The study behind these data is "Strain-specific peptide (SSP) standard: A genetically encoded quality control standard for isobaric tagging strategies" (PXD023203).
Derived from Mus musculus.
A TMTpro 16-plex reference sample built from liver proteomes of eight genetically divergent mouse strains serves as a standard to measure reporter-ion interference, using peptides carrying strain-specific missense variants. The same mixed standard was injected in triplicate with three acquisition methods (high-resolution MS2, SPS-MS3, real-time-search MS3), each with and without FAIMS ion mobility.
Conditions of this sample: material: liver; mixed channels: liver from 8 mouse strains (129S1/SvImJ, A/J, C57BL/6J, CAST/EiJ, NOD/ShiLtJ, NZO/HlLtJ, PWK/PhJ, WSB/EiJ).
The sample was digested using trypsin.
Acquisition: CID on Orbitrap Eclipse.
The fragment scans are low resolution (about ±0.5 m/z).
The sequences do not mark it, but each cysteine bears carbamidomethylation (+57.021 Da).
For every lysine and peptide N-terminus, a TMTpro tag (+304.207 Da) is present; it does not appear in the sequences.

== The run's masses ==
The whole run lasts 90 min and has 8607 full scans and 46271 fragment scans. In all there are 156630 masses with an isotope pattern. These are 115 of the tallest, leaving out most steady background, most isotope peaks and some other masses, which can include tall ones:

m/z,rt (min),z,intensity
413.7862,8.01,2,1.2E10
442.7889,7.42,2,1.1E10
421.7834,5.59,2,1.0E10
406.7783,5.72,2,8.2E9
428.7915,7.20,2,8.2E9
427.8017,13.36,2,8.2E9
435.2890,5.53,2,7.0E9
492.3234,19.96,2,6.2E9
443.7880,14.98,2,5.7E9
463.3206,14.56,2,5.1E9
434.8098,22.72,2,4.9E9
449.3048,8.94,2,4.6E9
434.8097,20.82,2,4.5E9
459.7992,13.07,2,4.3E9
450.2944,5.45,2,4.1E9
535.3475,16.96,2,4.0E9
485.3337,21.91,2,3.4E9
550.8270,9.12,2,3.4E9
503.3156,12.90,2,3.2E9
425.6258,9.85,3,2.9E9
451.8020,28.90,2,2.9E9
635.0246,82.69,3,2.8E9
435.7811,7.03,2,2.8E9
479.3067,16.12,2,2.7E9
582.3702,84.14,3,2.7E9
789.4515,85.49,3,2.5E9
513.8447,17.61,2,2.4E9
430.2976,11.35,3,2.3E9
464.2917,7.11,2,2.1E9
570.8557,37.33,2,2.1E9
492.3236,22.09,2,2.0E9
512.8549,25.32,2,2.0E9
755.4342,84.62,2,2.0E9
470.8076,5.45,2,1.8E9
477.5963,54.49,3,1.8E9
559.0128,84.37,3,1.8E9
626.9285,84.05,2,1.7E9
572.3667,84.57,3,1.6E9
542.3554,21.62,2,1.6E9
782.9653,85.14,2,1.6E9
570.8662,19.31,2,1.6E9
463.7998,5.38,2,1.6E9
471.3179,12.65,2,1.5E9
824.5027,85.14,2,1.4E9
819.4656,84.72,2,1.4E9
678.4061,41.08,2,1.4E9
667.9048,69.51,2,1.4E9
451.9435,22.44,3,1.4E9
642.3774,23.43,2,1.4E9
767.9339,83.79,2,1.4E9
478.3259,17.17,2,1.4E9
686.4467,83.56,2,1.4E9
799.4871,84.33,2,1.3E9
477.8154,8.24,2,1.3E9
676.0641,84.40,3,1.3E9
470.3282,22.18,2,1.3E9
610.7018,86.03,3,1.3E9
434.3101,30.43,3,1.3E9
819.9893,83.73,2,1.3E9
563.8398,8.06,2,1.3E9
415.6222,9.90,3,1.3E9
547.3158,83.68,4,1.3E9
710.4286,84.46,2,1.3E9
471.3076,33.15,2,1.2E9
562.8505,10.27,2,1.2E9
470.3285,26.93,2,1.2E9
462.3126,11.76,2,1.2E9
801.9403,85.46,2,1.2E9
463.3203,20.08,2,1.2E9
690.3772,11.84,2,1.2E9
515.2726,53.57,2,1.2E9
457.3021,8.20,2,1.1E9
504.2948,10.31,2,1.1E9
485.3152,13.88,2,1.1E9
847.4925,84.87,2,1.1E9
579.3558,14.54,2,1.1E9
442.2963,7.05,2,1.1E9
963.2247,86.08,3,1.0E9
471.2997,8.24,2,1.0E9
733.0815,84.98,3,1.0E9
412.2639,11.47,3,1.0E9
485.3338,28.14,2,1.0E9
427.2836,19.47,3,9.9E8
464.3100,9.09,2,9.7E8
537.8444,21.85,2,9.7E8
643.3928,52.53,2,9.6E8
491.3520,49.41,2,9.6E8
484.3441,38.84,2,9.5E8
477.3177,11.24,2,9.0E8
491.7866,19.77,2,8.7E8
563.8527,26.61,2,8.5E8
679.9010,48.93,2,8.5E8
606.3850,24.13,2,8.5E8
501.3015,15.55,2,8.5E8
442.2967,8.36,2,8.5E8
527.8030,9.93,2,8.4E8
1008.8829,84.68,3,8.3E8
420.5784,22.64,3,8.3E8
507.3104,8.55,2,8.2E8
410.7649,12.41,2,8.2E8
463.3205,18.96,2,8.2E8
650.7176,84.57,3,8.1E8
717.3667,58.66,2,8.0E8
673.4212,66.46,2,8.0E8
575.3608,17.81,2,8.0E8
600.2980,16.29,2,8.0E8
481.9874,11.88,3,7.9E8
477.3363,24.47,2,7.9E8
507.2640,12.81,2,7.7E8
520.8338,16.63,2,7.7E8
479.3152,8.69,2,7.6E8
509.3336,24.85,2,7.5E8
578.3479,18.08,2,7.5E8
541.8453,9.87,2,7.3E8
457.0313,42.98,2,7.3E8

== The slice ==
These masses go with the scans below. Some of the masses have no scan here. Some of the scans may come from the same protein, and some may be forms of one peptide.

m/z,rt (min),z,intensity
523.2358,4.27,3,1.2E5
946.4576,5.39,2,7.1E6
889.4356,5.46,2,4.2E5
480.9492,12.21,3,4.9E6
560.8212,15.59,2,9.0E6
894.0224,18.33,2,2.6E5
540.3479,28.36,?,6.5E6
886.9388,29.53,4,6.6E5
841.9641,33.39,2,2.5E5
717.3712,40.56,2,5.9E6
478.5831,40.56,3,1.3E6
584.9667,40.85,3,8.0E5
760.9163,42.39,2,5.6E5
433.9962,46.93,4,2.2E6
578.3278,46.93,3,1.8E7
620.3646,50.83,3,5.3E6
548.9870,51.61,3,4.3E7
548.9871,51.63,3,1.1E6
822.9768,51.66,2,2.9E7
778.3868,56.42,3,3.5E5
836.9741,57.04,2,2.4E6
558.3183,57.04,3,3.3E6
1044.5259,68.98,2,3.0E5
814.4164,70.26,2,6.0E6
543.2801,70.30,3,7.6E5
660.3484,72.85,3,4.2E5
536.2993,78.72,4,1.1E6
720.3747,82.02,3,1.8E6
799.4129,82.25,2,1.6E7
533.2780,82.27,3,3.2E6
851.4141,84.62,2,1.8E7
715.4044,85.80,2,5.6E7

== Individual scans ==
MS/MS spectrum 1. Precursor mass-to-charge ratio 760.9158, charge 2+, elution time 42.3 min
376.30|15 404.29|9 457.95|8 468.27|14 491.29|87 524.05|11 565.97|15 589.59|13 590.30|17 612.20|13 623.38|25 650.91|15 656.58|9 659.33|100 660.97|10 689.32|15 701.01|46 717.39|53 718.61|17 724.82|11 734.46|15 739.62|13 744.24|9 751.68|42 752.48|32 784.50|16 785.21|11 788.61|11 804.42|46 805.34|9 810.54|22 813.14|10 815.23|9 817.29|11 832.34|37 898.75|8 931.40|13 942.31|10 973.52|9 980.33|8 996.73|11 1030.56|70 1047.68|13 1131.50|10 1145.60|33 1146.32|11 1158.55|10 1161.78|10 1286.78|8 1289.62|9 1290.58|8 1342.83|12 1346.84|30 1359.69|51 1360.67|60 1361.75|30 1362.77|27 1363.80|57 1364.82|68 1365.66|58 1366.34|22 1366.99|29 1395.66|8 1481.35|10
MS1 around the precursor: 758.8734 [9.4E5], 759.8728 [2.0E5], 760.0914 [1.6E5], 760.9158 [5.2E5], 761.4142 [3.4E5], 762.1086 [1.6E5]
Fragment matches: 376.30 b1 | 491.29 b2 | 590.30 b3 | 689.32 b4 | 717.39 y6 | 751.68 prec-H2O(2+) | 804.42 b5 | 805.34 b5 M+1 | 832.34 y7 | 931.40 y8 | 1030.56 y9 | 1047.68 b7 | 1131.50 b8-NH3 | 1145.60 y10 | 1346.84 b10
First choice: ADVVDNETVVR (prob. 99%)
Source protein: Epithelial splicing regulatory protein 2 (Esrp2, Q8K0G8)

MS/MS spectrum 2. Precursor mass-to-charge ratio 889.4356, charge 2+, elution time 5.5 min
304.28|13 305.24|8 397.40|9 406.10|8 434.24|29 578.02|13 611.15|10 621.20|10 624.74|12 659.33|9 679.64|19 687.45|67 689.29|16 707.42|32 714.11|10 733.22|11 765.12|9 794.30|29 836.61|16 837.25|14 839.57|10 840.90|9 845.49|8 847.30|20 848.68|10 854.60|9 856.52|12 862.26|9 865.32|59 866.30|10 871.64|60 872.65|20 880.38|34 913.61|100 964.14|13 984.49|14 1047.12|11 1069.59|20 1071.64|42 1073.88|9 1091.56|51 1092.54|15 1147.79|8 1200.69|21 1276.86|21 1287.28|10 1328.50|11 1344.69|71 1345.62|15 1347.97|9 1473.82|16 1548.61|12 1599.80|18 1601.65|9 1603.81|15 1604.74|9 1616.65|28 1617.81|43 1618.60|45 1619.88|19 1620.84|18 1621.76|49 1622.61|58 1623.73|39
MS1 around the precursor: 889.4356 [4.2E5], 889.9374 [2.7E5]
Fragment matches: 406.10 a1 | 434.24 b1 | 687.45 y6 | 689.29 b4-H2O | 707.42 b4 | 794.30 b5 | 847.30 b6-H2O | 865.32 b6 | 866.30 b6 M+1 | 880.38 prec-H2O(2+) | 913.61 y8 | 984.49 y9 | 1071.64 y10 | 1091.56 b8 | 1092.54 b8 M+1 | 1200.69 y11 | 1276.86 b10 | 1344.69 y13 | 1345.62 y13 M+1 | 1603.81 b13 | 1604.74 b13 M+1
First choice: EGSESAPEGQAQQR (prob. 99%)
Source protein: Y-box-binding protein 1 (Ybx1, P62960)

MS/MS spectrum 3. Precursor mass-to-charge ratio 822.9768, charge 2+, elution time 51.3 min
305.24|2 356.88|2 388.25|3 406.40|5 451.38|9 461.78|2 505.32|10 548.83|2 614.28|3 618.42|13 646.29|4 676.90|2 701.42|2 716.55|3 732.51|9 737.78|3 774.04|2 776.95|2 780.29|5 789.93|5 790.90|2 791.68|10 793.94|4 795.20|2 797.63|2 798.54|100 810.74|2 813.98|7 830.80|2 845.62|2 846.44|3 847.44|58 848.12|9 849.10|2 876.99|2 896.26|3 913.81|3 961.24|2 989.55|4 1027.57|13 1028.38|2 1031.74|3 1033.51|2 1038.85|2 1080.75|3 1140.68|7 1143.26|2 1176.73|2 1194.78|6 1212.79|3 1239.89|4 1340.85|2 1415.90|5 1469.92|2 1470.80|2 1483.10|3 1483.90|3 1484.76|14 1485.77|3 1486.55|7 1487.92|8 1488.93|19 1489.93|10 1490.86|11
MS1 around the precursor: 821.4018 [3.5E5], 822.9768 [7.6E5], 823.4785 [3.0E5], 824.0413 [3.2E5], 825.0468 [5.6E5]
Fragment matches: 406.40 b1 | 451.38 y1 | 505.32 b2 | 618.42 b3 | 701.42 y3 | 732.51 b4 | 798.54 y4 | 813.98 prec-H2O(2+) | 847.44 b5 | 1027.57 y6 | 1028.38 y6 M+1 | 1031.74 b7 | 1140.68 y7 | 1176.73 b8-H2O | 1194.78 b8 | 1239.89 y8
First choice: TVINDPSYK (prob. 99%)
Source protein: UDP-glucuronosyltransferase (Ugt2b1, Q8R084)

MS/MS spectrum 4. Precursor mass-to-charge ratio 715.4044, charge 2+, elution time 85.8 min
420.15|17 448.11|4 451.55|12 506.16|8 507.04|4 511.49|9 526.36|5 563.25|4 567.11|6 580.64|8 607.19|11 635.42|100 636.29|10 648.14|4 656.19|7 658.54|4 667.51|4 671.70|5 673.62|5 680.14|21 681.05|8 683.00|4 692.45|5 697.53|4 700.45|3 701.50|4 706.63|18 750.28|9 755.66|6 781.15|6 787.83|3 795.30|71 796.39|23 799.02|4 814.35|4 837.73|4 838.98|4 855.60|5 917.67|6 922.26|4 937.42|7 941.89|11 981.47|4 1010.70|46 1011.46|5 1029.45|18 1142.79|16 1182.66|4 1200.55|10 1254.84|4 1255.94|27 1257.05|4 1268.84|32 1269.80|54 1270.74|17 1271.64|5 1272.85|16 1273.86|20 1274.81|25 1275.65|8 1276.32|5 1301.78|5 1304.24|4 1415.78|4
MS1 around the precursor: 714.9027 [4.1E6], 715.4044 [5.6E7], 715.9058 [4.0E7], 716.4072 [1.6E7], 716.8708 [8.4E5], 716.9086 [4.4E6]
Fragment matches: 420.15 b1 | 506.16 y8(2+) | 567.11 b2 | 635.42 y5 | 636.29 y5 M+1 | 680.14 b3 | 681.05 b3 M+1 | 706.63 prec-H2O(2+) | 750.28 y6 | 795.30 b4 | 796.39 b4 M+1 | 1010.70 y8 | 1029.45 b6 | 1142.79 b7
First choice: DFIDSFLIR (prob. 99%)
Source protein: Cytochrome P450 2A5 (Cyp2a5, P20852) (or a close relative)

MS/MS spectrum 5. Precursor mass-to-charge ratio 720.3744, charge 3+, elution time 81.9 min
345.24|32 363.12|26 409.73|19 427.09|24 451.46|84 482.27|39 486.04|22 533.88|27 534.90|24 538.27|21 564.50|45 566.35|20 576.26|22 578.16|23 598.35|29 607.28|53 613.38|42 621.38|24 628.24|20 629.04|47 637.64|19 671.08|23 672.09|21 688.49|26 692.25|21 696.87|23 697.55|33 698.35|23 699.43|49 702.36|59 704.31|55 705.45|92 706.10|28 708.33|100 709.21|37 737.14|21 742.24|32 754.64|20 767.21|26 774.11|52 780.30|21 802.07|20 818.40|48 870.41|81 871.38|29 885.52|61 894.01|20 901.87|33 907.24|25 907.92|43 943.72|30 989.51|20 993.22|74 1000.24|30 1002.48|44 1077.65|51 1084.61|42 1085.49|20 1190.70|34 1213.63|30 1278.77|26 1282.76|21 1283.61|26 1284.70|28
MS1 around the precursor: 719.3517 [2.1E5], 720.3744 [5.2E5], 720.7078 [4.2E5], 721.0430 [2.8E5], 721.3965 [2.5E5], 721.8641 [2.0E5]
Fragment matches: 345.24 y3 | 482.27 y4 | 533.88 y9-H2O(2+) | 566.35 y14(3+) | 576.26 b3 | 598.35 y10-H2O(2+) | 607.28 y10(2+) | 613.38 y5 | 705.45 b4 | 774.11 b11(2+) | 818.40 b5 | 870.41 y7 | 871.38 y7 M+1 | 907.92 b13(2+) | 943.72 b14(2+) | 993.22 b15(2+) | 1084.61 y9 | 1085.49 y9 M+1 | 1190.70 b8 | 1213.63 y10
First choice: ASLELQEDVQEMHAVR (prob. 99%)
Source protein: 5-aminolevulinate synthase, non-specific, mitochondrial (Alas1, Q8VC19)

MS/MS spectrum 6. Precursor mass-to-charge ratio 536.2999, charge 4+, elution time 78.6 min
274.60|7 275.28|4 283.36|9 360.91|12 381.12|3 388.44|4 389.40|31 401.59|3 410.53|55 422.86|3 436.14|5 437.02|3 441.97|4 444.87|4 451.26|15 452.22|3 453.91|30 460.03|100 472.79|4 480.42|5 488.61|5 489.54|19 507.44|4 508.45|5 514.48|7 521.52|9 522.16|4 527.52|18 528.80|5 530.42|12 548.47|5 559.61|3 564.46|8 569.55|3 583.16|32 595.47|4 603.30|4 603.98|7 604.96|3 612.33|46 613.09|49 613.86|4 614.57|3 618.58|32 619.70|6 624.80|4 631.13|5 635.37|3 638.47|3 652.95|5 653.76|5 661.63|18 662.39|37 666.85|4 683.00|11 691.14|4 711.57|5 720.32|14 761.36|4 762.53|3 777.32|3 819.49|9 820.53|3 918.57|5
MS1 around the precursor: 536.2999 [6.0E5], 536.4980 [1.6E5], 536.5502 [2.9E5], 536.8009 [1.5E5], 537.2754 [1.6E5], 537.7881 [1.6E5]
Fragment matches: 283.36 y2(2+) | 360.91 b4(2+) | 389.40 y4(2+) | 451.26 y1 | 452.22 y1 M+1 | 453.91 y5(2+) | 489.54 y6(2+) | 583.16 b8(2+) | 612.33 y8(2+) | 618.58 b9(2+) | 661.63 y9(2+) | 683.00 b10(2+) | 720.32 b4 | 777.32 y4 | 819.49 b5 | 820.53 b5 M+1 | 918.57 b6
First choice: TGQEVVFVAEPDNK with an M+1 precursor (prob. 99%)
Source protein: Dolichyl-diphosphooligosaccharide--protein glycosyltransferase subunit 2 (Rpn2, Q9DBG6)

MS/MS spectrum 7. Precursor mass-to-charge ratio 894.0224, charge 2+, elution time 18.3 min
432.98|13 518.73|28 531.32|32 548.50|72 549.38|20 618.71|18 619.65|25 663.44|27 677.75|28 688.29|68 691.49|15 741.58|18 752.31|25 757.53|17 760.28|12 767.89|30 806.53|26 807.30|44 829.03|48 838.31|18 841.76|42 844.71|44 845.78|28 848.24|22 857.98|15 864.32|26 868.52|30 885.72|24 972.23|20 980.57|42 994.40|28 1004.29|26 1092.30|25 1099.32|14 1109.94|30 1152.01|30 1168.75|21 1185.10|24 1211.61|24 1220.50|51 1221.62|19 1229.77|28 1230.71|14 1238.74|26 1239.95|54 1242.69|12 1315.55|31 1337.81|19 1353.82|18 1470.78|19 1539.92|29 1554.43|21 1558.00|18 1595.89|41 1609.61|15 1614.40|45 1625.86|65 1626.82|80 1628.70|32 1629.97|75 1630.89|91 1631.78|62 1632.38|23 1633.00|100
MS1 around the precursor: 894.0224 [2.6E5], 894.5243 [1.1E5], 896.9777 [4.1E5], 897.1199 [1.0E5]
Fragment matches: 531.32 b2-H2O | 548.50 y2 | 677.75 y6(2+) | 807.30 b4 | 980.57 y3 | 1109.94 y4 | 1238.74 y5 | 1239.95 b5 | 1353.82 y6
First choice: EDEEKPK (prob. 95%)
Source protein: Heat shock protein HSP 90-beta (Hsp90ab1, P11499)

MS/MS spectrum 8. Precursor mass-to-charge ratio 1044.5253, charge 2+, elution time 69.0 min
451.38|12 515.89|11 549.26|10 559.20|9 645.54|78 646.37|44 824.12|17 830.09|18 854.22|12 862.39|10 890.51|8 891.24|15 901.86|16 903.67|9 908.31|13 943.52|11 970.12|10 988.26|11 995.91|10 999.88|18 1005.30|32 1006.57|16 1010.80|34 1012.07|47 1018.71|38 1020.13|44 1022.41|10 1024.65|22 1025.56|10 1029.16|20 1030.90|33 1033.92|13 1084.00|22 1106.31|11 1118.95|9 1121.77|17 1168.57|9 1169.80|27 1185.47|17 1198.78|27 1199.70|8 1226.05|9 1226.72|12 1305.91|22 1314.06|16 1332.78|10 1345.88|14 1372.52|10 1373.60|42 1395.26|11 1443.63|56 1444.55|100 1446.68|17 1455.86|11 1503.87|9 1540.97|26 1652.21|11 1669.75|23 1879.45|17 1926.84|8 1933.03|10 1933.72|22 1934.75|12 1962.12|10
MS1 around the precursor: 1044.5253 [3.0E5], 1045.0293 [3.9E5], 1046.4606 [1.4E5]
Fragment matches: 451.38 y1 | 549.26 b2 | 645.54 y3 | 862.39 a5 | 890.51 b5 | 1005.30 b6 | 1198.78 y8 | 1199.70 y8 M+1 | 1372.52 b9 | 1443.63 b10 | 1540.97 b11
First choice: DEPEDDGYFAPPK (prob. 98%)
Source protein: DNA topoisomerase 1 (Top1, Q04750)

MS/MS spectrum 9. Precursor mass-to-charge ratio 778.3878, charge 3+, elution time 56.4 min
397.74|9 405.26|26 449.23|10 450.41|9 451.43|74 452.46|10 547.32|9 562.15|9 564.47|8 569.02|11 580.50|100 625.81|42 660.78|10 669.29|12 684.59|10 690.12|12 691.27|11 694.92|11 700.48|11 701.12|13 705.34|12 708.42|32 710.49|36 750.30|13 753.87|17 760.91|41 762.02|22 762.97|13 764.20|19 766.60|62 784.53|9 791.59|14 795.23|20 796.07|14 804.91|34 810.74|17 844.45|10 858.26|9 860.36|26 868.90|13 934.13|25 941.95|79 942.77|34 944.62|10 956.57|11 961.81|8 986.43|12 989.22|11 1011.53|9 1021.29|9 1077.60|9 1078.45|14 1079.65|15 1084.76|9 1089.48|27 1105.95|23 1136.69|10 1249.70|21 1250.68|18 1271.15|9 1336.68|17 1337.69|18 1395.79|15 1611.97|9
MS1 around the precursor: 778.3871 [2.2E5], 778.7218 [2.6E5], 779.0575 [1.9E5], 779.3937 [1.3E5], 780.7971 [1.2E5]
Fragment matches: 451.43 y1 | 452.46 y1 M+1 | 569.02 b7(2+) | 580.50 y2 | 708.42 y3 | 710.49 b10-H2O(2+) | 791.59 y4-H2O | 941.95 b14(2+) | 1084.76 y7 | 1136.69 b7 | 1249.70 b8 | 1250.68 b8 M+1 | 1336.68 b9
First choice: AYGDM[+15.9949]YDLSTSTQEK (prob. 99%)
Source protein: Regulator of microtubule dynamics protein 2 (Rmdn2, Q8BSE0)

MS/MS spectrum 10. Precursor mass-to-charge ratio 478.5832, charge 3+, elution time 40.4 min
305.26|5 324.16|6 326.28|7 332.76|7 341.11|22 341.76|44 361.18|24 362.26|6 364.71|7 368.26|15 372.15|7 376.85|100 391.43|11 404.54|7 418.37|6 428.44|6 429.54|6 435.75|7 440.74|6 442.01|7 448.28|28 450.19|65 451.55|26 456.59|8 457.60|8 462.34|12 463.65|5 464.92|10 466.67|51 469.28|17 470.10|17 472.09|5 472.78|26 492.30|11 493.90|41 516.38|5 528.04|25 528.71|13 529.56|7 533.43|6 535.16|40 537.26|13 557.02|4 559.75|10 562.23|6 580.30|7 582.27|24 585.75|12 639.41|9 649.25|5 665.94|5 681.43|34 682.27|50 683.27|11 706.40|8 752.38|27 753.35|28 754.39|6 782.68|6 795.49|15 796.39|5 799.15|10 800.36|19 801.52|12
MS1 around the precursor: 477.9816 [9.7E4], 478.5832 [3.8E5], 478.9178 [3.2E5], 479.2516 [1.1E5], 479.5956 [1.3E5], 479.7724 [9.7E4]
Fragment matches: 341.76 y6(2+) | 361.18 y3 | 376.85 b5(2+) | 448.28 y4 | 450.19 b6(2+) | 472.78 prec-H2O(3+) | 493.90 b7(2+) | 535.16 y5 | 582.27 b3 | 681.43 b4 | 682.27 y6 | 683.27 y6 M+1 | 752.38 b5 | 753.35 y7 | 754.39 y7 M+1
First choice: GYGVAFSSGER (prob. 99%)
Source protein: a variant or close relative of Cytochrome P450 2A5 (Cyp2a5, P20852)

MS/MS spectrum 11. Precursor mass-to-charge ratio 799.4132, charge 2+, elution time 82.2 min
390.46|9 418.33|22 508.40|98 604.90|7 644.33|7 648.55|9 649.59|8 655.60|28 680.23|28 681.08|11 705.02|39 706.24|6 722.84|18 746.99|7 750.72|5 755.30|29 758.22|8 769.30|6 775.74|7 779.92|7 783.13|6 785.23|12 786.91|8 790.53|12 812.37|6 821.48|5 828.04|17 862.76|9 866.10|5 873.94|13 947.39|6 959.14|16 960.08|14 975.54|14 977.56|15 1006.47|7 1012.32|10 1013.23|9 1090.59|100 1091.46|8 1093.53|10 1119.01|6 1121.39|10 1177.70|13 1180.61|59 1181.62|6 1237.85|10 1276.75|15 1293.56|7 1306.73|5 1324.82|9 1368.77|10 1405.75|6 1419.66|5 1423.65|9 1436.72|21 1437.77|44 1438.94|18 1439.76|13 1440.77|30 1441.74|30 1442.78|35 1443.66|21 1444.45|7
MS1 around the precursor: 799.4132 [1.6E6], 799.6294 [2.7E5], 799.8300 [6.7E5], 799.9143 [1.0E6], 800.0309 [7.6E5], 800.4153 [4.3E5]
Fragment matches: 390.46 a1 | 418.33 b1 | 508.40 y4 | 769.30 y6-NH3 | 790.53 prec-H2O(2+) | 812.37 b5 | 975.54 b6 | 1006.47 y8 | 1090.59 b7 | 1091.46 b7 M+1 | 1093.53 y9 | 1180.61 y10 | 1181.62 y10 M+1 | 1306.73 b9-H2O | 1324.82 b9 | 1405.75 b10-H2O | 1423.65 b10
First choice: LSSGYYDFSVR (prob. 99%)
Source protein: Dolichyl-diphosphooligosaccharide--protein glycosyltransferase subunit 2 (Rpn2, Q9DBG6)

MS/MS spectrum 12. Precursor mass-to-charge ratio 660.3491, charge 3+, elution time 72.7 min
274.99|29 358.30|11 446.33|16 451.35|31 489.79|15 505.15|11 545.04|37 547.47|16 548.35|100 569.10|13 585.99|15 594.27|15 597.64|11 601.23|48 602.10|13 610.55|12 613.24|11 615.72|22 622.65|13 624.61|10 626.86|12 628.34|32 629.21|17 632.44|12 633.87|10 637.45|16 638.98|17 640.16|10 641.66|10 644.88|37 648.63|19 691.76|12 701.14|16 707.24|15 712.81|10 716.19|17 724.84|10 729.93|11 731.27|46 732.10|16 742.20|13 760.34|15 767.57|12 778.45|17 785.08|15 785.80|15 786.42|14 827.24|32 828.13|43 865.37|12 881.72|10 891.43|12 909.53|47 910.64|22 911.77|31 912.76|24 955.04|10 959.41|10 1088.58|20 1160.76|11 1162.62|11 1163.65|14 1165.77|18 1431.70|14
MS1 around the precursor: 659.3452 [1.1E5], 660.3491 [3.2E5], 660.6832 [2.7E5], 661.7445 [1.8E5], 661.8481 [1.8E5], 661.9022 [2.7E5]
Fragment matches: 446.33 y5(2+) | 451.35 y1 | 505.15 b2 | 545.04 b7(2+) | 548.35 y2 | 601.23 b8(2+) | 716.19 b10(2+) | 731.27 b4 | 732.10 b4 M+1 | 778.45 y4 | 891.43 y5 | 959.41 b6 | 1088.58 b7 | 1431.70 b10
First choice: EAPEPMELDDPK (prob. 99%)
Source protein: Signal transducer and activator of transcription 1 (Stat1, P42225)

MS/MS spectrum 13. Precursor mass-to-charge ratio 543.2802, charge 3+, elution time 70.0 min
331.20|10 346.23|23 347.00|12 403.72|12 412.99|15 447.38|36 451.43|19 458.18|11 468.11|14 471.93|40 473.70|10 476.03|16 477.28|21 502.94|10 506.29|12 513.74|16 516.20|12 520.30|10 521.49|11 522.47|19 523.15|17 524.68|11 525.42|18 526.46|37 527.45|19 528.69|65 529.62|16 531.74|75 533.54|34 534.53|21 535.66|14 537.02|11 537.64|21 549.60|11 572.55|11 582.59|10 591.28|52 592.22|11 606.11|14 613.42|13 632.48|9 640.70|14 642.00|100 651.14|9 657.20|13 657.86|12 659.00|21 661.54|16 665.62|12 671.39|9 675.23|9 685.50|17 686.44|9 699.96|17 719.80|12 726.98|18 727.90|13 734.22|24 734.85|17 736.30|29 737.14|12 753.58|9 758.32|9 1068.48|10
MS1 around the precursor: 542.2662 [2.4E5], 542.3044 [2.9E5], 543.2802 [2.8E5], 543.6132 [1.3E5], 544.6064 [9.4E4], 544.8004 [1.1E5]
Fragment matches: 346.23 y3 | 447.38 y4 | 477.28 b6(2+) | 533.54 b2 | 537.64 prec-H2O(3+) | 591.28 b8(2+) | 642.00 b9(2+) | 1068.48 b7
First choice: VEGSFEDLTGNR (prob. 90%)
Source protein: Mannose-binding protein C (Mbl2, P41317)

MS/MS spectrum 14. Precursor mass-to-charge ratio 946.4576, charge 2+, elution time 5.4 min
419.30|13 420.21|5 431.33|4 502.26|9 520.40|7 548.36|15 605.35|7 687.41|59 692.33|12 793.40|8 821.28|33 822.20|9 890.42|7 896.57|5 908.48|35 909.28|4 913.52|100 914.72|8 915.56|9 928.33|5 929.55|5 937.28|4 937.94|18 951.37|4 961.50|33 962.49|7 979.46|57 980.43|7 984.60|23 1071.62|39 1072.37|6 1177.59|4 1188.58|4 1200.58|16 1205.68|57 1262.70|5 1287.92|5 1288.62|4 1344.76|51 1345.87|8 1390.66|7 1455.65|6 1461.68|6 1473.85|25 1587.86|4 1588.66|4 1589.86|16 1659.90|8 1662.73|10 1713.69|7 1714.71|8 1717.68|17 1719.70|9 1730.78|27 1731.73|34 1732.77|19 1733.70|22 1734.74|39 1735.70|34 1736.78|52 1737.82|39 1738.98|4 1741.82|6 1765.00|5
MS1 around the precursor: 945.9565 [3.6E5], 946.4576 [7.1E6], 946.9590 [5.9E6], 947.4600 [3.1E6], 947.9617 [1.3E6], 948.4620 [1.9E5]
Relative to scan 2, this peptide measures about 114.04 Da heavier. Recurring here: that scan's y6, y8, y9, y10, y11 and y13. Moved by the same mass: that scan's b1 to 548.36 (b2 here), b4 to 821.28 (b5 here), b5 to 908.48 (b6 here), b6 to 979.46 (b7 here), b8 to 1205.68 (b9 here).
Fragment matches: 419.30 b1 | 420.21 b1 M+1 | 431.33 y3 | 502.26 y4 | 520.40 a2 | 548.36 b2 | 605.35 b3 | 687.41 y6 | 692.33 b4 | 793.40 a5 | 821.28 b5 | 822.20 b5 M+1 | 890.42 b6-H2O | 896.57 y8-NH3 | 908.48 b6 | 909.28 b6 M+1 | 913.52 y8 | 914.72 y8 M+1 | 961.50 b7-H2O | 979.46 b7 | 980.43 b7 M+1 | 984.60 y9 | 1071.62 y10 | 1177.59 a9 | 1188.58 b9-NH3 | 1200.58 y11 | 1205.68 b9 | 1262.70 b10 | 1344.76 y13 | 1345.87 y13 M+1 | 1390.66 b11 | 1455.65 y14-H2O | 1461.68 b12 | 1473.85 y14 | 1589.86 b13
First choice: NEGSESAPEGQAQQR (prob. 99%)
Source protein: Y-box-binding protein 1 (Ybx1, P62960)

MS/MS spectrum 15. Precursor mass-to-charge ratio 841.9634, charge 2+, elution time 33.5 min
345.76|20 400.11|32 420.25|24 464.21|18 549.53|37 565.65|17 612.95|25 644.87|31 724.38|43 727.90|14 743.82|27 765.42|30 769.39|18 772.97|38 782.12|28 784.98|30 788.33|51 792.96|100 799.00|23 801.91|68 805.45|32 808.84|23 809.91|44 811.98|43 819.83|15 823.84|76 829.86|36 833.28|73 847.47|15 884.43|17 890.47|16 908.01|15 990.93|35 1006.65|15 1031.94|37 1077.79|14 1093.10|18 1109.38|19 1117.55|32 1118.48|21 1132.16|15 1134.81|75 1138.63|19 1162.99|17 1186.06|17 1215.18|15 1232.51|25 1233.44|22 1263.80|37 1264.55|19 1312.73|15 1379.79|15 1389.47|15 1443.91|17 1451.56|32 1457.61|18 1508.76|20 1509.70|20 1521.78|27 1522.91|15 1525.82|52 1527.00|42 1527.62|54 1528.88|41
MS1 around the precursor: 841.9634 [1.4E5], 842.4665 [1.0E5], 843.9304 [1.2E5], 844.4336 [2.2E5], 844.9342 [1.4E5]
Fragment matches: 420.25 b1 | 549.53 b2 | 565.65 y2 | 765.42 y4 | 805.45 b5 | 833.28 prec-H2O(2+) | 1006.65 y6 | 1077.79 y7 | 1134.81 y8 | 1232.51 b9 | 1233.44 b9 M+1 | 1263.80 y9
First choice: DEGAQLAENK (prob. 99%)
Source protein: Tetratricopeptide repeat protein 33 (Ttc33, Q9D6K7)

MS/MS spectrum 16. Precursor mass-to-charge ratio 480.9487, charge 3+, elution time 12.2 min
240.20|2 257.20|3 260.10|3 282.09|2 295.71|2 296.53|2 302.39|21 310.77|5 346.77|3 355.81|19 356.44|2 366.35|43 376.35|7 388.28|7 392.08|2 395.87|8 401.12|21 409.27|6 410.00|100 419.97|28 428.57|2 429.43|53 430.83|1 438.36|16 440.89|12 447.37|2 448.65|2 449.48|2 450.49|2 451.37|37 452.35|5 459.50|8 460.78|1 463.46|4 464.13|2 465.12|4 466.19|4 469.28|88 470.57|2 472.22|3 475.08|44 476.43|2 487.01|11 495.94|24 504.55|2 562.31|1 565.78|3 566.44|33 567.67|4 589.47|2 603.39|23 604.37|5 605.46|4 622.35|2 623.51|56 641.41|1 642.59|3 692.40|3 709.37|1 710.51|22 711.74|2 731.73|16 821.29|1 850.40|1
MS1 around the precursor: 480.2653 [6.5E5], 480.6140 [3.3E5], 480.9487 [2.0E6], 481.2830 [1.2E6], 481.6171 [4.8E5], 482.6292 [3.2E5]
Fragment matches: 302.39 b3(2+) | 355.81 y4(2+) | 366.35 b4(2+) | 376.35 b1 | 410.00 b5(2+) | 419.97 y5(2+) | 429.43 b6-H2O(2+) | 438.36 b6(2+) | 451.37 y1 | 452.35 y1 M+1 | 475.08 prec-H2O(3+) | 487.01 b7-H2O(2+) | 495.94 b7(2+) | 566.44 y2 | 603.39 b3 | 604.37 b3 M+1 | 623.51 y3 | 710.51 y4
First choice: AVQQSGDK (prob. 99%)
Source protein: UPF0729 protein C18orf32 homolog (Q91WE4)

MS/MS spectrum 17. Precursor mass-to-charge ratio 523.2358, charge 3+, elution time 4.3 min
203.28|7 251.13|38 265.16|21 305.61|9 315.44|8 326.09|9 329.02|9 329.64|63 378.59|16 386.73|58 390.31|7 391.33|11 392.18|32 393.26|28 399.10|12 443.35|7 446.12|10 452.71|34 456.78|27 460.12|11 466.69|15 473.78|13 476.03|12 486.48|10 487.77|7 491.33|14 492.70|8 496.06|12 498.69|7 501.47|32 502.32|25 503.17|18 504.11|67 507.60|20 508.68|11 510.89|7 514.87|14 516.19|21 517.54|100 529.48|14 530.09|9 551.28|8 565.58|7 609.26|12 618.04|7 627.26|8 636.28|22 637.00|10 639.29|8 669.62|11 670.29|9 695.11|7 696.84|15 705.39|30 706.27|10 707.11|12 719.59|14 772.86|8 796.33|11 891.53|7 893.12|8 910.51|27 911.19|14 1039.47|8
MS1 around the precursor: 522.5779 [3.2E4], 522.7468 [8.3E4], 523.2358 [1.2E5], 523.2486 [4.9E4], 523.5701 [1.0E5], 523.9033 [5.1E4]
Fragment matches: 265.16 b2(2+) | 329.64 b3(2+) | 386.73 b4(2+) | 392.18 b1 | 399.10 y6(2+) | 466.69 b5(2+) | 501.47 a2 | 517.54 prec-H2O(3+) | 529.48 b2 | 636.28 y5 | 796.33 y6 | 910.51 y7 | 1039.47 y8
First choice: SHENCDQSMR (prob. 99%)
Source protein: Serine/threonine-protein kinase 3 (Stk3, Q9JI10)

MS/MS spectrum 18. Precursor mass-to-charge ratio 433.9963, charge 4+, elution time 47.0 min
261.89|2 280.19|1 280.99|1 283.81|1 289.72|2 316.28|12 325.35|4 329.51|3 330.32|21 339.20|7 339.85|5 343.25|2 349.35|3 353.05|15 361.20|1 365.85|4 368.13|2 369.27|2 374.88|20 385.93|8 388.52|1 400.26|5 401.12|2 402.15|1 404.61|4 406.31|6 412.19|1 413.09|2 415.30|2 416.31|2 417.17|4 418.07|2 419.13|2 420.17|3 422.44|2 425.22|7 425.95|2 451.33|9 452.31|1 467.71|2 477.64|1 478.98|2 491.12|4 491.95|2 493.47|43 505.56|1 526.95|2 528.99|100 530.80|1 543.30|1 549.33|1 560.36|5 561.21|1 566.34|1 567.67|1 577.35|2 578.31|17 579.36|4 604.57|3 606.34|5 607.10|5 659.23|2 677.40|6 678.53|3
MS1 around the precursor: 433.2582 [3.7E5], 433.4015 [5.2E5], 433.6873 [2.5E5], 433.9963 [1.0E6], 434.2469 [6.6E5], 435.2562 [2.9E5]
Fragment matches: 353.05 y6(3+) | 374.88 b5(2+) | 451.33 y1 | 452.31 y1 M+1 | 493.47 y5(2+) | 528.99 y6(2+) | 578.31 b3 or y7(2+) | 677.40 b4 | 678.53 b4 M+1
First choice: ADSVAWNPHK (prob. 99%)
Source protein: Cysteine sulfinic acid decarboxylase (Csad, Q9DBE0) (or a close relative)

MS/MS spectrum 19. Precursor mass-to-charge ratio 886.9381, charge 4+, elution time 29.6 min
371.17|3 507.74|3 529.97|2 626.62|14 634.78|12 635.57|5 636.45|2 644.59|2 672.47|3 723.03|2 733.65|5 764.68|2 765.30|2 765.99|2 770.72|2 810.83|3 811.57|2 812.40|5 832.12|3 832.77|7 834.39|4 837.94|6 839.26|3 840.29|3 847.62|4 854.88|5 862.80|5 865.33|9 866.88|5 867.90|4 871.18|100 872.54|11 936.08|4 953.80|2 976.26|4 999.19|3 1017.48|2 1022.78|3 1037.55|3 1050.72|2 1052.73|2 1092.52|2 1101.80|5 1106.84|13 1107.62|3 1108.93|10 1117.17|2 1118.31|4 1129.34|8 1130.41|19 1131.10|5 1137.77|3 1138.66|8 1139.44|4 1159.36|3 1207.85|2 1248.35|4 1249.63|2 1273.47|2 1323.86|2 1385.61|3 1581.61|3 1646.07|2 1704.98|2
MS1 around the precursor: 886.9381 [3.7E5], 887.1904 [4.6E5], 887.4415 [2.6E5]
Fragment matches: no assignments
First choice: no reliable match

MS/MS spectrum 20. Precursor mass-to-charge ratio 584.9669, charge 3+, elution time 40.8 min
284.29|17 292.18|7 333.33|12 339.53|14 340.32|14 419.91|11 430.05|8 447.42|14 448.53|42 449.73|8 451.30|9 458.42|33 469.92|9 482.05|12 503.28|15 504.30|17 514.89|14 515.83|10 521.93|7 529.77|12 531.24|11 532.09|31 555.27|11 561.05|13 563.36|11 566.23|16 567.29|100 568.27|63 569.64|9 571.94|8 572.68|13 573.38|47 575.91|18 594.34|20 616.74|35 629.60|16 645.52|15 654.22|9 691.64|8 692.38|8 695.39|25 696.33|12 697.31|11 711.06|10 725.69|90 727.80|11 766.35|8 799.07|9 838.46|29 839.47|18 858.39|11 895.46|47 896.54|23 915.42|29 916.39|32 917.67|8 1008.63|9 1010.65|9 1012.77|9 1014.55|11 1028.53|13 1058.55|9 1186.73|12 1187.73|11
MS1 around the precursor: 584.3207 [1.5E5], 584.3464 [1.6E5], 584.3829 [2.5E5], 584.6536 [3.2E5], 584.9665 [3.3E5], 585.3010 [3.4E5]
Fragment matches: 284.29 y5(2+) | 333.33 y3 | 430.05 y7(2+) | 448.53 b6(2+) | 458.42 y8(2+) | 514.89 y9(2+) | 529.77 b7(2+) | 567.29 y5 | 594.34 b3 | 695.39 y6 | 711.06 b10(2+) | 838.46 b5 | 839.47 b5 M+1 | 858.39 y7 | 895.46 b6 | 896.54 b6 M+1 | 915.42 y8 | 1028.53 y9 | 1058.55 b7 | 1186.73 b8
First choice: GTMMIGYQPHGTR (prob. 99%)
Source protein: Cysteine sulfinic acid decarboxylase (Csad, Q9DBE0)

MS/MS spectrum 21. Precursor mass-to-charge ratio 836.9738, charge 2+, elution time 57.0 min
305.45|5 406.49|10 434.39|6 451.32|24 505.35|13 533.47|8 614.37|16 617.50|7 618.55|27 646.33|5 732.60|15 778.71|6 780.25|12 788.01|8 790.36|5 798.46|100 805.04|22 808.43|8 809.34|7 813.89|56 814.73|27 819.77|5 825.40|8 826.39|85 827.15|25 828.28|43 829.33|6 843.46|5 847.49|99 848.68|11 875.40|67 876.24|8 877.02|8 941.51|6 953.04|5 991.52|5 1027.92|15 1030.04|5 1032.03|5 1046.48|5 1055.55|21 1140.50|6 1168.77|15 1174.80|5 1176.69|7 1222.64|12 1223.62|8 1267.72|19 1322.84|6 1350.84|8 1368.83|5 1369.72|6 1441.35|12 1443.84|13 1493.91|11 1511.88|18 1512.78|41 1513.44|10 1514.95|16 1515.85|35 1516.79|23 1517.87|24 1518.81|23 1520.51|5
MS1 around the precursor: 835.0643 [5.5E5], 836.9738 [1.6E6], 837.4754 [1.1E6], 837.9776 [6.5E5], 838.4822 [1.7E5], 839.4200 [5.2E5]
Against scan 3, this peptide measures about 27.99 Da heavier. The peaks in common include scan 3's b2, b3, b4, b5 and y1. Shifted by that mass: that scan's b8 to 1222.64, y4 to 826.39, y6 to 1055.55, y7 to 1168.77, y8 to 1267.72.
Fragment matches: 434.39 y1-NH3 | 451.32 y1 | 505.35 b2 | 614.37 y2 | 618.55 b3 | 732.60 b4 | 808.43 y4-H2O | 826.39 y4 | 828.28 prec-H2O(2+) | 847.49 b5 | 848.68 b5 M+1 | 941.51 y5 | 1055.55 y6 | 1168.77 y7 | 1222.64 b8 | 1223.62 b8 M+1 | 1267.72 y8
First choice: TVINDPS[+27.9949]YK (prob. 85%); alternatively something else (prob. 15%)
Source protein: UDP-glucuronosyltransferase (Ugt2b1, Q8R084)

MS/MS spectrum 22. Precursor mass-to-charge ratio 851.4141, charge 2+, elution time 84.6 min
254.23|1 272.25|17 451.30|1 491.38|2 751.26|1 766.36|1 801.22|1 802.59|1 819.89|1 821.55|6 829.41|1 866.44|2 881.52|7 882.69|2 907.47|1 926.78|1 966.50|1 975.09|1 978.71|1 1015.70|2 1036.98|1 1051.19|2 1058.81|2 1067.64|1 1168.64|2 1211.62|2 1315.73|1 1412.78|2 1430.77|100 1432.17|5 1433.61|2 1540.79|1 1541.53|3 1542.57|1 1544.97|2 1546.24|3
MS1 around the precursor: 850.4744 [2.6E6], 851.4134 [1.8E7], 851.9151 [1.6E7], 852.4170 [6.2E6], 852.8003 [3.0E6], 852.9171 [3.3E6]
Fragment matches: 272.25 y2 | 491.38 b1 | 821.55 y6 | 881.52 b5 | 882.69 b5 M+1 | 1168.64 b7 | 1315.73 b8 | 1412.78 b9-H2O | 1430.77 b9
First choice: WTSSDWTFDPR (prob. 99%)
Source protein: Kynurenine--oxoglutarate transaminase 3 (Kyat3, Q71RI9)

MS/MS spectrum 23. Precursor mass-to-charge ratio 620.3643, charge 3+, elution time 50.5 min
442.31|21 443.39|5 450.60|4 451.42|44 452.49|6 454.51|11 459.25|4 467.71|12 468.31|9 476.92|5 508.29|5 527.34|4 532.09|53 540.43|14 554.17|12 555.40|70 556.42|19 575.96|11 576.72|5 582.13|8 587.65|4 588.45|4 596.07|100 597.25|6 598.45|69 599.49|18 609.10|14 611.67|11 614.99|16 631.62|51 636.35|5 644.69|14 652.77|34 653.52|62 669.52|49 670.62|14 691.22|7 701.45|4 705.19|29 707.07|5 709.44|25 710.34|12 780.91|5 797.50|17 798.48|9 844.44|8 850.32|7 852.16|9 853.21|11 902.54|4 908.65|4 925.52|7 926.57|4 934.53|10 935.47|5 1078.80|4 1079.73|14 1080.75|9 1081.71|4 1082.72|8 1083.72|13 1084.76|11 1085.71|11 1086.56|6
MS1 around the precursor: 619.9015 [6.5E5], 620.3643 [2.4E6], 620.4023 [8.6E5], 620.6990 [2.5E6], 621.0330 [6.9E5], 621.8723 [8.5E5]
Fragment matches: 442.31 b1 | 443.39 b1 M+1 | 451.42 y1 | 452.49 y1 M+1 | 467.71 b6(2+) | 532.09 b7(2+) | 555.40 b2 | 556.42 b2 M+1 | 575.96 y7(2+) | 596.07 b8(2+) | 598.45 y2 | 599.49 y2 M+1 | 631.62 b9(2+) | 652.77 y9(2+) | 669.52 y3 | 670.62 y3 M+1 | 705.19 b10(2+) | 709.44 b4 or y10(2+) | 797.50 y4 | 798.48 y4 M+1 | 925.52 y5 | 926.57 y5 M+1 | 934.53 b6 | 935.47 b6 M+1
First choice: HLPGPQQQAFK (prob. 99%)
Source protein: Cytochrome P450 2A5 (Cyp2a5, P20852) (or a close relative)

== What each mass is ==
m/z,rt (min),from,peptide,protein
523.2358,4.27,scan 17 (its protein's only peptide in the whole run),SHENCDQSMR,Stk3 (rests on one peptide)
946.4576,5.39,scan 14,NEGSESAPEGQAQQR,Ybx1
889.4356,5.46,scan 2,EGSESAPEGQAQQR,Ybx1
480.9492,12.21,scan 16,AVQQSGDK,UPF0729 protein C18orf32 homolog (Q91WE4)
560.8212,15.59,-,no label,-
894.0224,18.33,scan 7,EDEEKPK,Hsp90ab1
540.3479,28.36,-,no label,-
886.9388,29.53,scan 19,no label,-
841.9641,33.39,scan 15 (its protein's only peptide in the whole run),DEGAQLAENK,Ttc33 (rests on one peptide)
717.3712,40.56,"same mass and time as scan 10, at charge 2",GYGVAFSSGER,a variant or close relative of Cyp2a5
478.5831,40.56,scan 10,GYGVAFSSGER,a variant or close relative of Cyp2a5
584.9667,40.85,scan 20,GTMMIGYQPHGTR,Csad
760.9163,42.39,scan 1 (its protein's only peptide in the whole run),ADVVDNETVVR,Esrp2 (rests on one peptide)
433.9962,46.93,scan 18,ADSVAWNPHK,Csad (or a close relative)
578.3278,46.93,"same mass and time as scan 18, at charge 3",ADSVAWNPHK,Csad (or a close relative)
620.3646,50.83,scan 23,HLPGPQQQAFK,Cyp2a5 (or a close relative)
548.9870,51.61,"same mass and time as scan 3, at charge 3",TVINDPSYK,Ugt2b1
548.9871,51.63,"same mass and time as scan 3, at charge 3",TVINDPSYK,Ugt2b1
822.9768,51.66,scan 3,TVINDPSYK,Ugt2b1
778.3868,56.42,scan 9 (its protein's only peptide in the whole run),AYGDM[+15.9949]YDLSTSTQEK,Rmdn2 (rests on one peptide)
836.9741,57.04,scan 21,TVINDPS[+27.9949]YK,Ugt2b1
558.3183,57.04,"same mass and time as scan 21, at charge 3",TVINDPS[+27.9949]YK,Ugt2b1
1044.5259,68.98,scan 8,DEPEDDGYFAPPK,Top1
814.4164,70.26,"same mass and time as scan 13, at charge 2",VEGSFEDLTGNR,Mbl2
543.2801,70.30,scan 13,VEGSFEDLTGNR,Mbl2
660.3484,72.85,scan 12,EAPEPMELDDPK,Stat1
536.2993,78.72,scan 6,TGQEVVFVAEPDNK with an M+1 precursor,Rpn2
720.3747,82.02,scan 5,ASLELQEDVQEMHAVR,Alas1
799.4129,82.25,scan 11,LSSGYYDFSVR,Rpn2
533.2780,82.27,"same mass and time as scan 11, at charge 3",LSSGYYDFSVR,Rpn2
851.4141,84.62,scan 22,WTSSDWTFDPR,Kyat3
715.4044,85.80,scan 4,DFIDSFLIR,Cyp2a5 (or a close relative)

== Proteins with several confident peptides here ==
- Scans 2 and 14: 2 peptides of Y-box-binding protein 1 (Ybx1, P62960). These scans cover residues 169-183 of its 322 residues.
- Scans 4, 10 and 23: 3 peptides of Cytochrome P450 2A5 (Cyp2a5, P20852) or of its close relatives.
- Scans 6 and 11: 2 peptides of Dolichyl-diphosphooligosaccharide--protein glycosyltransferase subunit 2 (Rpn2, Q9DBG6). These scans cover residues 341-351 and 443-456 of its 631 residues.
- Scans 18 and 20: 2 peptides of Cysteine sulfinic acid decarboxylase (Csad, Q9DBE0). These scans cover residues 296-305 and 449-461 of its 493 residues. 1 of the peptides could also come from a close relative.